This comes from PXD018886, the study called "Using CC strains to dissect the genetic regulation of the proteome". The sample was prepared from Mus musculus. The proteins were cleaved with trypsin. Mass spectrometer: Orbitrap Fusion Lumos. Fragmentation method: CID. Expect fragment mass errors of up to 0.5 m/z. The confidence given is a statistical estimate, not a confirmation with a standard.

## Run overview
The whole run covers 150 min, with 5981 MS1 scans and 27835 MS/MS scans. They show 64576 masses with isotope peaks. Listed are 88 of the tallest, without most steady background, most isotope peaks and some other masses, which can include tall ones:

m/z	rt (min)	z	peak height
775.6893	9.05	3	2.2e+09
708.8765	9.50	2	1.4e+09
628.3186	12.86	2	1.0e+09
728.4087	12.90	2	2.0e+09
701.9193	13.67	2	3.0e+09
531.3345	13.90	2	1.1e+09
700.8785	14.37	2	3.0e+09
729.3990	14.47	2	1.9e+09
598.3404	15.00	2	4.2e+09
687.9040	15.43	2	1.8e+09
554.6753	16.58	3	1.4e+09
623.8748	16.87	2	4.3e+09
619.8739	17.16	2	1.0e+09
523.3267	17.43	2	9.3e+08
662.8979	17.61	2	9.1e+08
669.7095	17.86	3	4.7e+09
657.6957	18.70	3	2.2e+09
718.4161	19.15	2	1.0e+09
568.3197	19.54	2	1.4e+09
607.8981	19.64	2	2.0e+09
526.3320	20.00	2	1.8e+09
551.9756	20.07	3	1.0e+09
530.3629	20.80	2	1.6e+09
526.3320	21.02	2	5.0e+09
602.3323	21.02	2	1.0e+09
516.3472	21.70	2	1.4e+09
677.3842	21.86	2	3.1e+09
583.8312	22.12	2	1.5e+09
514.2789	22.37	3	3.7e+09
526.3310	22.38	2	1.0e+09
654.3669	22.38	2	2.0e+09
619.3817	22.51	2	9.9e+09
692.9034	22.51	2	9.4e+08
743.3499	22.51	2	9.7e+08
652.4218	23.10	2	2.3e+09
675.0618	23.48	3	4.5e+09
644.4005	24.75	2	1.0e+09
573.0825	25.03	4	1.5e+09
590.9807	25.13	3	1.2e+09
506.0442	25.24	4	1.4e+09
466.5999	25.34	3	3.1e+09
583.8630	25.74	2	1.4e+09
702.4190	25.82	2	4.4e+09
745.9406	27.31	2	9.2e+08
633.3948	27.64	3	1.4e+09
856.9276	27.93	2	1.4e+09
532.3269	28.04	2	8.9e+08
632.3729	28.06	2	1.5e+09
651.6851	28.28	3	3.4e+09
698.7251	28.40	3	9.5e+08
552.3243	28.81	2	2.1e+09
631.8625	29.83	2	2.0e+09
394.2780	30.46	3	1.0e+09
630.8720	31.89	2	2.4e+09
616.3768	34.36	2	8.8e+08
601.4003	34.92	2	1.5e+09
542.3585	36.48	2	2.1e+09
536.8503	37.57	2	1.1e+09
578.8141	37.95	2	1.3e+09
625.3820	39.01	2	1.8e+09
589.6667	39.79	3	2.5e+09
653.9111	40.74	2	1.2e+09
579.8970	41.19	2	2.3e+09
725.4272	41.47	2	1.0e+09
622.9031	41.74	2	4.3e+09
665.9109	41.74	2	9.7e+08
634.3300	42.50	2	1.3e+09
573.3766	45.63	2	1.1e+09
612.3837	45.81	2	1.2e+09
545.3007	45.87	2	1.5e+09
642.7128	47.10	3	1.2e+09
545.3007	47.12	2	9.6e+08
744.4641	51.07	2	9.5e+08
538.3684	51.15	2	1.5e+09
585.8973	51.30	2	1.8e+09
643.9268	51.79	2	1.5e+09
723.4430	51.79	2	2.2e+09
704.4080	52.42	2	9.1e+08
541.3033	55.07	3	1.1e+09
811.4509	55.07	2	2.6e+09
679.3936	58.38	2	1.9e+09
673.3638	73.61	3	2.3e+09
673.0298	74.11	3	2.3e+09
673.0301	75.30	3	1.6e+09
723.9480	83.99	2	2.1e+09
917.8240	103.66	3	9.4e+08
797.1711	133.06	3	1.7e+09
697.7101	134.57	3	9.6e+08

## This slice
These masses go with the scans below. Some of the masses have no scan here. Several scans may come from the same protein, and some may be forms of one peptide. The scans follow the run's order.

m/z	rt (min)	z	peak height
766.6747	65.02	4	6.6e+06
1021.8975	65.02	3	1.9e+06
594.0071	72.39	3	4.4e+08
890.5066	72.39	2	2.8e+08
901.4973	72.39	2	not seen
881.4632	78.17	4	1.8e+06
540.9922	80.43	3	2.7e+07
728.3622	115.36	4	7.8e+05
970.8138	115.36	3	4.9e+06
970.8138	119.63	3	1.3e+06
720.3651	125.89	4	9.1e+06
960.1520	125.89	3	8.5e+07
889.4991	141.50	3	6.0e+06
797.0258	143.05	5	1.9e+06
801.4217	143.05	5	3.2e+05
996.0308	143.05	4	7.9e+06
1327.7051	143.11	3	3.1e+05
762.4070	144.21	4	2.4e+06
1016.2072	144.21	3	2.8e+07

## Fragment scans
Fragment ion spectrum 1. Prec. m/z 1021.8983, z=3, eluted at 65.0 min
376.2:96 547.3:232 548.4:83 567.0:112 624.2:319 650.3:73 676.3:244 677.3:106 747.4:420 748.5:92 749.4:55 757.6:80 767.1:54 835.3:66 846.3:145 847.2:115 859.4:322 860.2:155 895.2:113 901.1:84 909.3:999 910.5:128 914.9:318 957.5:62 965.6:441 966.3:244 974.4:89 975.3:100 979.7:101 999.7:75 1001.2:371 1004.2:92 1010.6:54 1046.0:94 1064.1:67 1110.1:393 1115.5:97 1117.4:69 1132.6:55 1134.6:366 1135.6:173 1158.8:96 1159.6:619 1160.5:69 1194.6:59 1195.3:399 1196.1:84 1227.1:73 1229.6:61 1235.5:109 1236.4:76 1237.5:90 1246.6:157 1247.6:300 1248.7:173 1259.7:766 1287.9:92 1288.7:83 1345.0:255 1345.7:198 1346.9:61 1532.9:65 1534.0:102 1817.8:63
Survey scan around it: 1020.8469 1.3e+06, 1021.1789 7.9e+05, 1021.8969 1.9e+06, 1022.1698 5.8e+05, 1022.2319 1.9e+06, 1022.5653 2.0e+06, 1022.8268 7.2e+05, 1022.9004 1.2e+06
Proposed peptide: [TMT6plex]-K[TMT6plex]TFPTVNPSTGEVIC[Carbamidomethyl]QVAEGNK[TMT6plex] (prob. 99%)
Fragment ions: 376.2 -> y1; 547.3 -> y3; 548.4 -> y3 iso1; 567.0 -> b6^2; 624.2 -> y9^2 or b7^2; 676.3 -> y4; 677.3 -> y4 iso1; 747.4 -> y5; 748.5 -> y5 iso1; 767.1 -> y12^2; 846.3 -> y6; 859.4 -> b12^2; 909.3 -> b13^2 or y15^2; 965.6 -> b14^2; 966.3 -> y16^2; 974.4 -> y7; 1046.0 -> b15^2; 1110.1 -> b16^2; 1115.5 -> y19^2; 1117.4 -> y8-NH3; 1132.6 -> b6; 1134.6 -> y8; 1135.6 -> y8 iso1; 1159.6 -> b17^2; 1194.6 -> b18^2; 1229.6 -> y9-H2O; 1246.6 -> b7; 1247.6 -> y9; 1248.7 -> y9 iso1; 1287.9 -> b20^2; 1345.0 -> b21^2; 1532.9 -> y12; 1817.8 -> y15

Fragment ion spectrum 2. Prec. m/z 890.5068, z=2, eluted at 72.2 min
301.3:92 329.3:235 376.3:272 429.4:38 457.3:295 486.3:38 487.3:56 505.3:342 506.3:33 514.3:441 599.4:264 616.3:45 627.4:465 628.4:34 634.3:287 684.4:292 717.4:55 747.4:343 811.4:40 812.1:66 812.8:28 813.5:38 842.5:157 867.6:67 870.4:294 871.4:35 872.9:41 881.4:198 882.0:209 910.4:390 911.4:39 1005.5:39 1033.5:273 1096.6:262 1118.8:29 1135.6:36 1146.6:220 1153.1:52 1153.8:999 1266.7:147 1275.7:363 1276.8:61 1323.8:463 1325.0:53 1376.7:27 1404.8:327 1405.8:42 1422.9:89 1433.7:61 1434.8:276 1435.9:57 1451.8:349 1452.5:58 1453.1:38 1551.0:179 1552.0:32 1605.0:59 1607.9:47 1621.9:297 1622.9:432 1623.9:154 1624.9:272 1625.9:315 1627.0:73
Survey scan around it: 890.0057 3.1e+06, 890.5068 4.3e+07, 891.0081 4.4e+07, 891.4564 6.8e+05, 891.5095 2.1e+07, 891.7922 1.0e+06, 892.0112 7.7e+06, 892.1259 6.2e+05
Proposed peptide: [TMT6plex]-VQGIGWYLEEK[TMT6plex] (prob. 99%)
Fragment ions: 301.3 -> a1; 329.3 -> b1; 376.3 -> y1; 429.4 -> a2; 457.3 -> b2; 486.3 -> a3; 487.3 -> y2-H2O; 505.3 -> y2; 506.3 -> y2 iso1; 514.3 -> b3; 599.4 -> a4; 616.3 -> y3-H2O; 627.4 -> b4; 628.4 -> b4 iso1; 634.3 -> y3; 684.4 -> b5; 717.4 -> y10-H2O^2; 747.4 -> y4; 842.5 -> a6; 870.4 -> b6; 871.4 -> b6 iso1; 881.4 -> p-H2O^2; 910.4 -> y5; 911.4 -> y5 iso1; 1005.5 -> a7; 1033.5 -> b7; 1096.6 -> y6; 1135.6 -> y7-H2O; 1146.6 -> b8; 1153.8 -> y7; 1266.7 -> y8; 1275.7 -> b9; 1276.8 -> b9 iso1; 1323.8 -> y9; 1325.0 -> y9 iso1; 1376.7 -> a10; 1404.8 -> b10; 1405.8 -> b10 iso1; 1433.7 -> y10-H2O; 1434.8 -> y10-NH3; 1435.9 -> y10-NH3 iso1; 1451.8 -> y10

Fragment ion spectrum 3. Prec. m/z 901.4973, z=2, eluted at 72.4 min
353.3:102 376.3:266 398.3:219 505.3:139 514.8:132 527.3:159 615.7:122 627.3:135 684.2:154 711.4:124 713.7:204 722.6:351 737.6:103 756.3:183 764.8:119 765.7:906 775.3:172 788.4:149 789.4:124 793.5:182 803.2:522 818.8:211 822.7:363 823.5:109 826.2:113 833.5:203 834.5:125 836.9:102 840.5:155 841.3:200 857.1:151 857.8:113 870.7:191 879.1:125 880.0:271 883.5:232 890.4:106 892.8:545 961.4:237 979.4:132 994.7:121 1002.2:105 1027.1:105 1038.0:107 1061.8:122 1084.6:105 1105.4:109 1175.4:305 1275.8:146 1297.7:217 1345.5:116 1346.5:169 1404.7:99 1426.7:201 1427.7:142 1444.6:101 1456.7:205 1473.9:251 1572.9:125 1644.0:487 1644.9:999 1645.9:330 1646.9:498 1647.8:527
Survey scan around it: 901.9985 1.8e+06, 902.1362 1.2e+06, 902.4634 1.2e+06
Compared with scan 2, this peptide measures about 21.98 Da heavier. Shared peaks include scan 2's b4, b5, y1 and y2. Moved by the same mass: that scan's b9 to 1297.7, b10 to 1426.7, y7 to 1175.4, y9 to 1345.5, y10 to 1473.9.
Proposed peptide: [TMT6plex]-VQGIGWYLEEK[TMT6plex] with a sodium ion in place of a proton (+21.982 Da) (unlocalised) (prob. 90%)
Fragment ions: 376.3 -> y1; 505.3 -> y2; 627.3 -> b4; 684.2 -> b5; 737.6 -> y10^2; 892.8 -> p-H2O^2; 1175.4 -> y7; 1297.7 -> b9; 1345.5 -> y9; 1426.7 -> b10; 1427.7 -> b10 iso1; 1456.7 -> y10-NH3; 1473.9 -> y10

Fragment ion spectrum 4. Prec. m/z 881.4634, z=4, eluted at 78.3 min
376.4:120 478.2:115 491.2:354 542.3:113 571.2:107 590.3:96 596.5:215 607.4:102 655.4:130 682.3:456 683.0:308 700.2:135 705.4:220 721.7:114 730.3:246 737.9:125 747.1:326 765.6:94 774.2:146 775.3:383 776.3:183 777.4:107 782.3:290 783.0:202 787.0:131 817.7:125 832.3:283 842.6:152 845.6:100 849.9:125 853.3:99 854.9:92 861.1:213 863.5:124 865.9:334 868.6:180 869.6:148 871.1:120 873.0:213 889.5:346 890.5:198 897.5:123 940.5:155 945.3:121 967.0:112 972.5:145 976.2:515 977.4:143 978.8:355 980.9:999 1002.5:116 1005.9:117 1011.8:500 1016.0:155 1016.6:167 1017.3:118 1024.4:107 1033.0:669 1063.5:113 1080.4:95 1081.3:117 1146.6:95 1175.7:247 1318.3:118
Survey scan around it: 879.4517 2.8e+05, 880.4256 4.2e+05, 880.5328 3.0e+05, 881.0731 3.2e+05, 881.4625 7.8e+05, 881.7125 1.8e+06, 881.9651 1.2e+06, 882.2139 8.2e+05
Proposed peptide: [TMT6plex]-TFPTVNPSTGEVIC[Carbamidomethyl]QVAEGN[Deamidated]K[TMT6plex]EDVDK[TMT6plex] (prob. 98%)
Fragment ions: 376.4 -> y1; 478.2 -> b2; 491.2 -> y2; 590.3 -> y3; 596.5 -> y6^2; 682.3 -> y8^2; 705.4 -> y4; 747.1 -> y9^2; 775.3 -> b5; 776.3 -> b5 iso1; 787.0 -> b13^2; 889.5 -> b6; 890.5 -> b6 iso1; 976.2 -> y13^2; 980.9 -> b16^2; 1016.0 -> b17^2 or y24^3; 1033.0 -> y14^2; 1080.4 -> b18^2; 1146.6 -> y16^2 or a9

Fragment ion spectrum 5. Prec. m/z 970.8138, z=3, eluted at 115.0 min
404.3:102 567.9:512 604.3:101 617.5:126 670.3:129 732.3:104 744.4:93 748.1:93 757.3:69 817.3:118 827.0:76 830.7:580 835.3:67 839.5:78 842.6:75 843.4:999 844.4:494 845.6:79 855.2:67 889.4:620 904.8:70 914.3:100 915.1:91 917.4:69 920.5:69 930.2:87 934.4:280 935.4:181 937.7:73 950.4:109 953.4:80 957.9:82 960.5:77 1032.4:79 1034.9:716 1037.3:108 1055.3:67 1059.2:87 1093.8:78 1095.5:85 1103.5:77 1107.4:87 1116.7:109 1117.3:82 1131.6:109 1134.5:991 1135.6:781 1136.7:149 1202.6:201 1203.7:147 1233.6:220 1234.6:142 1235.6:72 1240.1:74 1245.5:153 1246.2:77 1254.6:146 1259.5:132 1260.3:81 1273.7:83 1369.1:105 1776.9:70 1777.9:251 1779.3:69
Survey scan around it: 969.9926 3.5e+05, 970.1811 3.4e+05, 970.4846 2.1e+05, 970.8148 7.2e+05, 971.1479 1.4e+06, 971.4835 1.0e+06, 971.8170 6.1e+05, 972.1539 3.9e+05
Proposed peptide: [TMT6plex]-QAEWVPDFGPSSFVPSW[Dioxidation]GATVTGAR (prob. 90%)
Fragment ions: 404.3 -> y4; 567.9 -> y11^2; 604.3 -> y6; 617.5 -> y12^2; 732.3 -> y8; 744.4 -> b4; 830.7 -> b13-H2O^2; 839.5 -> b13^2; 843.4 -> b5; 844.4 -> b5 iso1; 889.4 -> b14^2; 937.7 -> b15^2; 950.4 -> y9; 1034.9 -> y20^2; 1037.3 -> y10; 1134.5 -> y11; 1135.6 -> y11 iso1; 1202.6 -> b8; 1203.7 -> b8 iso1; 1233.6 -> y12; 1234.6 -> y12 iso1; 1245.5 -> b21-H2O^2 or b21-NH3^2; 1254.6 -> b21^2; 1259.5 -> b9; 1369.1 -> b24^2; 1776.9 -> b14

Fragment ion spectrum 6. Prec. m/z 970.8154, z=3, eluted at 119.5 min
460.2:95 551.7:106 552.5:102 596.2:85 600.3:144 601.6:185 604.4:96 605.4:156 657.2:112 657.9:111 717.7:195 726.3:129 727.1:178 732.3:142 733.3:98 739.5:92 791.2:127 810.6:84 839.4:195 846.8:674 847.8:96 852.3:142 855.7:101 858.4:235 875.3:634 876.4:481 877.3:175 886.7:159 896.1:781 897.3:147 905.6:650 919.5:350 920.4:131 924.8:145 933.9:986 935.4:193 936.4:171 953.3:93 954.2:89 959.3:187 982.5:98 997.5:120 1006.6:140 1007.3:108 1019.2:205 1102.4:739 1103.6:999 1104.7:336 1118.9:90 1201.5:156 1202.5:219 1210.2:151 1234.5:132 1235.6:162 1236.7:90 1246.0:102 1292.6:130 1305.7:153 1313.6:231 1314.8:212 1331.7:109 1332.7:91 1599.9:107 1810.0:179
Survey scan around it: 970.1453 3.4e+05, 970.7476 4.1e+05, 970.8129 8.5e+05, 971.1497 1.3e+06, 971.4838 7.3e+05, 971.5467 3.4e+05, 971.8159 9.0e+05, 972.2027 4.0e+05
Proposed peptide: [TMT6plex]-QAEW[Dioxidation]VPDFGPSSFVPSWGATVTGAR (prob. 35%) / another sequence or form (prob. 65%)
Fragment ions: 601.6 -> y12^2; 604.4 -> y6; 732.3 -> y8; 810.6 -> y16^2; 839.4 -> y17^2; 846.8 -> b13-H2O^2; 855.7 -> b13^2; 858.4 -> b5-NH3; 875.3 -> b5; 896.1 -> b14-H2O^2; 1102.4 -> y11; 1118.9 -> b18^2; 1201.5 -> y12; 1234.5 -> b8

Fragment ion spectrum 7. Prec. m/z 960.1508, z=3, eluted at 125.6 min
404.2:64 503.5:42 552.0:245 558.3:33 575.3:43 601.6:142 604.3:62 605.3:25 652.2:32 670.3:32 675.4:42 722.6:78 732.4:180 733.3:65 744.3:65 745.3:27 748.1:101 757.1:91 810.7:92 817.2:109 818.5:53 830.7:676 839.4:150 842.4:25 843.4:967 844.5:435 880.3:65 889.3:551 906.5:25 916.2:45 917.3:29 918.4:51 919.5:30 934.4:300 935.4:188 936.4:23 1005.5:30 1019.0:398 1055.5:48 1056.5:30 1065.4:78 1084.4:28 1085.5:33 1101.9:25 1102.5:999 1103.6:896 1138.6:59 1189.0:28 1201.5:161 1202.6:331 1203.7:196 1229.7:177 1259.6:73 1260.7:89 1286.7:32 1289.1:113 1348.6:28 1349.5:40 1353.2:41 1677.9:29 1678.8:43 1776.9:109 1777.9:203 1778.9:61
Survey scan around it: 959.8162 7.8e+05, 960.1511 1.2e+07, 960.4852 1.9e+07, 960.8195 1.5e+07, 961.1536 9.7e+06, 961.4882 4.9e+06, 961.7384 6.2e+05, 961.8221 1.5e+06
Against scan 5, this peptide measures about 31.99 Da lighter. The peaks in common include that scan's b5, b8, b9, b14, b14^2, y4, y6 and y8. Moved by the same mass, divided by the ion's charge: that scan's y9 to 918.4, y10 to 1005.5, y11 to 1102.5, y11^2 to 552.0, y12 to 1201.5.
Proposed peptide: [TMT6plex]-QAEWVPDFGPSSFVPSWGATVTGAR (prob. 99%)
Fragment ions: 404.2 -> y4; 552.0 -> y11^2; 558.3 -> b3; 601.6 -> y12^2; 604.3 -> y6; 605.3 -> y6 iso1; 675.4 -> y7; 732.4 -> y8; 733.3 -> y8 iso1; 744.3 -> b4; 745.3 -> b4 iso1; 757.1 -> b12-H2O^2; 810.7 -> y16^2; 839.4 -> b13^2 or y17^2; 843.4 -> b5; 844.5 -> b5 iso1; 889.3 -> b14^2; 918.4 -> y9; 919.5 -> y9 iso1; 1005.5 -> y10; 1019.0 -> y20^2; 1055.5 -> b7; 1056.5 -> b7 iso1; 1084.4 -> y11-H2O; 1085.5 -> y11-NH3; 1102.5 -> y11; 1201.5 -> y12; 1202.6 -> b8; 1203.7 -> b8 iso1; 1259.6 -> b9; 1289.1 -> b22^2; 1348.6 -> y13; 1677.9 -> b13; 1776.9 -> b14

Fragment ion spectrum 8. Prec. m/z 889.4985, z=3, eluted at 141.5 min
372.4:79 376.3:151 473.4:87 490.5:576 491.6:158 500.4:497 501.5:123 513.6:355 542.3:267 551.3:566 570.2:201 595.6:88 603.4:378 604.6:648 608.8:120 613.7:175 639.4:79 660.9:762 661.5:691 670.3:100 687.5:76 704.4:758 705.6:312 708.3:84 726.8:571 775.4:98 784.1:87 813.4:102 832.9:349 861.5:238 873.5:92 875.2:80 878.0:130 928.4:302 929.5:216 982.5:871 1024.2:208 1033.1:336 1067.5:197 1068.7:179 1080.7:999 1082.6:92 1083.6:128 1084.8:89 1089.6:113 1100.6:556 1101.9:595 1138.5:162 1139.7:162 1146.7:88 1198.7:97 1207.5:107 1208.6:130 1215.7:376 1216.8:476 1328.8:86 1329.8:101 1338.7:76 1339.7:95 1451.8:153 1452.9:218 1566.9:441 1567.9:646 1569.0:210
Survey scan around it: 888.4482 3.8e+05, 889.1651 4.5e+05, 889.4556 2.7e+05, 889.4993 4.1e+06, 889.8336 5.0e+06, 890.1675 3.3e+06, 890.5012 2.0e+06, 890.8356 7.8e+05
Proposed peptide: [TMT6plex]-AAQPTDDPLSLLDPLWTLNK[TMT6plex] (prob. 99%)
Fragment ions: 372.4 -> b2; 376.3 -> y1; 473.4 -> y2-NH3; 490.5 -> y2; 491.6 -> y2 iso1; 500.4 -> b3; 501.5 -> b3 iso1; 603.4 -> y3; 613.7 -> b10^2; 660.9 -> b11-H2O^2; 687.5 -> y4-NH3; 704.4 -> y4; 705.6 -> y4 iso1; 726.8 -> b12^2; 784.1 -> b13^2; 813.4 -> b6; 832.9 -> b14^2; 873.5 -> y5-NH3; 928.4 -> b7; 929.5 -> b7 iso1; 982.5 -> b16^2; 1082.6 -> y7-H2O; 1083.6 -> y7-NH3; 1084.8 -> y7-NH3 iso1; 1089.6 -> b18^2; 1100.6 -> y7; 1138.5 -> b9; 1198.7 -> y8-NH3; 1208.6 -> b10-NH3; 1215.7 -> y8; 1328.8 -> y9; 1338.7 -> b11; 1451.8 -> b12; 1566.9 -> b13

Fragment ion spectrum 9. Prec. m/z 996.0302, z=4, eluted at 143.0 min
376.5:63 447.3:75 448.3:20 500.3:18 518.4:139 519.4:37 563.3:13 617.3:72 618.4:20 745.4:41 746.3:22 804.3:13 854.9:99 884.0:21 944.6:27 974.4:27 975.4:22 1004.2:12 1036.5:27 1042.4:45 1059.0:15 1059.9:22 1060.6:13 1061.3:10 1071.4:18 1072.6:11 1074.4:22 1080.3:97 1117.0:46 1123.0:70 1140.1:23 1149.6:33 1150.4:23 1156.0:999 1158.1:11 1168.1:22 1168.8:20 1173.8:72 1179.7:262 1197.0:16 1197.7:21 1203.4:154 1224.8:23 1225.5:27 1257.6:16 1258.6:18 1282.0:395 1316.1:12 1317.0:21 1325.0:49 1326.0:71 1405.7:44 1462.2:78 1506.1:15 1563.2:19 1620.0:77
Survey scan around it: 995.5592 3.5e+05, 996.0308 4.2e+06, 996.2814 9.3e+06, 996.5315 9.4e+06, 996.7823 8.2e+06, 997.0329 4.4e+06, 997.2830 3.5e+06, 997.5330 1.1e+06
Proposed peptide: [TMT6plex]-LAETVSQLWPALQELAHC[Carbamidomethyl]GNLSC[Carbamidomethyl]LSDLQVAAK[TMT6plex] (prob. 90%)
Fragment ions: 447.3 -> y2; 448.3 -> y2 iso1; 518.4 -> y3; 519.4 -> y3 iso1; 617.3 -> y4; 618.4 -> y4 iso1; 745.4 -> y5; 746.3 -> y5 iso1; 1080.3 -> y27^3; 1173.8 -> y9; 1224.8 -> b20^2; 1325.0 -> b22^2; 1620.0 -> y27^2

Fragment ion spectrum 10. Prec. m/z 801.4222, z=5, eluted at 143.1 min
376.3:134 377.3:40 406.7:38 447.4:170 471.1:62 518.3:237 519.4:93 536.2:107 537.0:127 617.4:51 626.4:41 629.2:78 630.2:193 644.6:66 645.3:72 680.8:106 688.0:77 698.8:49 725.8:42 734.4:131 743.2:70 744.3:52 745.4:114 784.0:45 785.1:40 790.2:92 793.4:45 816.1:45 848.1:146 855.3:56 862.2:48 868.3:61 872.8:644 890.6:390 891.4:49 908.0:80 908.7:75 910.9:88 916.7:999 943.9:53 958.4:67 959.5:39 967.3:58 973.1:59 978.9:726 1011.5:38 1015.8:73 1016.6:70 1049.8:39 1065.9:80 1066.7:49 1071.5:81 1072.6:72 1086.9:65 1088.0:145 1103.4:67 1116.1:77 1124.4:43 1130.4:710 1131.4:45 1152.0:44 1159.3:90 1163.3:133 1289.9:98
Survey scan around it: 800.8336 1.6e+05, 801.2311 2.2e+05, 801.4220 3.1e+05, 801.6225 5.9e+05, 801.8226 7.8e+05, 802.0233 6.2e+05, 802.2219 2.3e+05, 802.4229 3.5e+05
Proposed peptide: [TMT6plex]-LAETVSQLWPALQELAHC[Carbamidomethyl]GNLSC[Carbamidomethyl]LSDLQVAAK[TMT6plex] plus a sodium ion in place of a proton (+21.982 Da), site not determined (prob. 40%) / another sequence or form (prob. 60%)
Fragment ions: 376.3 -> y1; 377.3 -> y1 iso1; 447.4 -> y2; 518.3 -> y3; 519.4 -> y3 iso1; 617.4 -> y4; 626.4 -> b4-H2O; 745.4 -> y5; 958.4 -> b7; 959.5 -> b7 iso1; 1071.5 -> b8; 1130.4 -> b18-H2O^2; 1289.9 -> y21^2

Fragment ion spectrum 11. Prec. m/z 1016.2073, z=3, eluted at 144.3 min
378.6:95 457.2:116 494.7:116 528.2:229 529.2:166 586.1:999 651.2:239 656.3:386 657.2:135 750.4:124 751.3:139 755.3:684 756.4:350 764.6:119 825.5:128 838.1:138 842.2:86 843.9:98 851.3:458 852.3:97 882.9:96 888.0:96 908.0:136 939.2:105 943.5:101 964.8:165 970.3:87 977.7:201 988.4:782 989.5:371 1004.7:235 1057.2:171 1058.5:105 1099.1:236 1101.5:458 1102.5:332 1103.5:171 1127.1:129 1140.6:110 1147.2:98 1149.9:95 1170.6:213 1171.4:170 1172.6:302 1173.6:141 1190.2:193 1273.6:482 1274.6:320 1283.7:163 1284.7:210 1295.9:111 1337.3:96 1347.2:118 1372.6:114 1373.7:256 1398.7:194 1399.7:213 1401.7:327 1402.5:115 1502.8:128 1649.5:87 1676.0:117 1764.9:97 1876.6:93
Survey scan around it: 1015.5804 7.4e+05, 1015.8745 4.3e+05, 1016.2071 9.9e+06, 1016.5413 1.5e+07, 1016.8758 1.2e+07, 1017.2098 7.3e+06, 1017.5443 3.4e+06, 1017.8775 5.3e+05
Proposed peptide: [TMT6plex]-NLAQVSTNLLDFEVTALHTVFEEAR (prob. 99%)
Fragment ions: 457.2 -> b2; 494.7 -> y8^2; 528.2 -> b3; 651.2 -> y5; 656.3 -> b4; 657.2 -> b4 iso1; 750.4 -> y6; 751.3 -> y13^2; 755.3 -> b5; 756.4 -> b5 iso1; 764.6 -> b12-H2O^2 or y20^3; 838.1 -> b13^2; 851.3 -> y7; 852.3 -> y7 iso1; 882.9 -> y15^2; 939.2 -> y16^2; 943.5 -> b7; 970.3 -> y8-H2O; 988.4 -> y8; 989.5 -> y8 iso1; 1099.1 -> b18^2; 1101.5 -> y9; 1102.5 -> y9 iso1; 1140.6 -> b19-NH3^2 or b19-H2O^2; 1170.6 -> b9; 1171.4 -> b9 iso1; 1172.6 -> y10; 1173.6 -> y10 iso1; 1273.6 -> y11; 1274.6 -> y11 iso1; 1283.7 -> b10; 1295.9 -> y23^2; 1372.6 -> y12; 1398.7 -> b11; 1399.7 -> b11 iso1

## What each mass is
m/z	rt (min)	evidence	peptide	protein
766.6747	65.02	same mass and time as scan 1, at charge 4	[TMT6plex]-K[TMT6plex]TFPTVNPSTGEVIC[Carbamidomethyl]QVAEGNK[TMT6plex]	Aldh2
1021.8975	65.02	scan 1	[TMT6plex]-K[TMT6plex]TFPTVNPSTGEVIC[Carbamidomethyl]QVAEGNK[TMT6plex]	Aldh2
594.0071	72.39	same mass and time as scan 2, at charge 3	[TMT6plex]-VQGIGWYLEEK[TMT6plex]	Ftcd
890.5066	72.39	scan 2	[TMT6plex]-VQGIGWYLEEK[TMT6plex]	Ftcd
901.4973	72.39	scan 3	[TMT6plex]-VQGIGWYLEEK[TMT6plex] with a sodium ion in place of a proton (+21.982 Da) (unlocalised)	Ftcd
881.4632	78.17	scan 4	[TMT6plex]-TFPTVNPSTGEVIC[Carbamidomethyl]QVAEGN[Deamidated]K[TMT6plex]EDVDK[TMT6plex]	Aldh2
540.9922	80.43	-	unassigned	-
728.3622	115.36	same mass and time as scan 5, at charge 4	[TMT6plex]-QAEWVPDFGPSSFVPSW[Dioxidation]GATVTGAR	Ftcd
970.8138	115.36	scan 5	[TMT6plex]-QAEWVPDFGPSSFVPSW[Dioxidation]GATVTGAR	Ftcd
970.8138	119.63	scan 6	[TMT6plex]-QAEW[Dioxidation]VPDFGPSSFVPSWGATVTGAR (only a guess)	Ftcd, if the peptide is right
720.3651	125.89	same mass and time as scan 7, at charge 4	[TMT6plex]-QAEWVPDFGPSSFVPSWGATVTGAR	Ftcd
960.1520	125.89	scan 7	[TMT6plex]-QAEWVPDFGPSSFVPSWGATVTGAR	Ftcd
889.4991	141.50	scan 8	[TMT6plex]-AAQPTDDPLSLLDPLWTLNK[TMT6plex]	Ptpn23
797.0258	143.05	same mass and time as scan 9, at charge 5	[TMT6plex]-LAETVSQLWPALQELAHC[Carbamidomethyl]GNLSC[Carbamidomethyl]LSDLQVAAK[TMT6plex]	Ftcd
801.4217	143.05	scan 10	[TMT6plex]-LAETVSQLWPALQELAHC[Carbamidomethyl]GNLSC[Carbamidomethyl]LSDLQVAAK[TMT6plex] and a sodium ion in place of a proton (+21.982 Da), position not fixed by the fragments (only a guess)	Ftcd, if the peptide is right
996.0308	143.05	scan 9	[TMT6plex]-LAETVSQLWPALQELAHC[Carbamidomethyl]GNLSC[Carbamidomethyl]LSDLQVAAK[TMT6plex]	Ftcd
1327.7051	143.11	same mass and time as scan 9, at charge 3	[TMT6plex]-LAETVSQLWPALQELAHC[Carbamidomethyl]GNLSC[Carbamidomethyl]LSDLQVAAK[TMT6plex]	Ftcd
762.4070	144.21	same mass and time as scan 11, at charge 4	[TMT6plex]-NLAQVSTNLLDFEVTALHTVFEEAR	Ftcd
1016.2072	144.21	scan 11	[TMT6plex]-NLAQVSTNLLDFEVTALHTVFEEAR	Ftcd

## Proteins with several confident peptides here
- Scans 1 and 4: 2 peptides of Aldehyde dehydrogenase, mitochondrial (Aldh2, P47738). These scans cover residues 54-80 of its 519 residues.
- Scans 2, 3, 5, 7, 9 and 11: 4 peptides of Formimidoyltransferase-cyclodeaminase (Ftcd, Q91XD4). These scans cover residues 155-179, 219-254 and 454-485 of its 541 residues. Scans 6 and 10 may belong here too.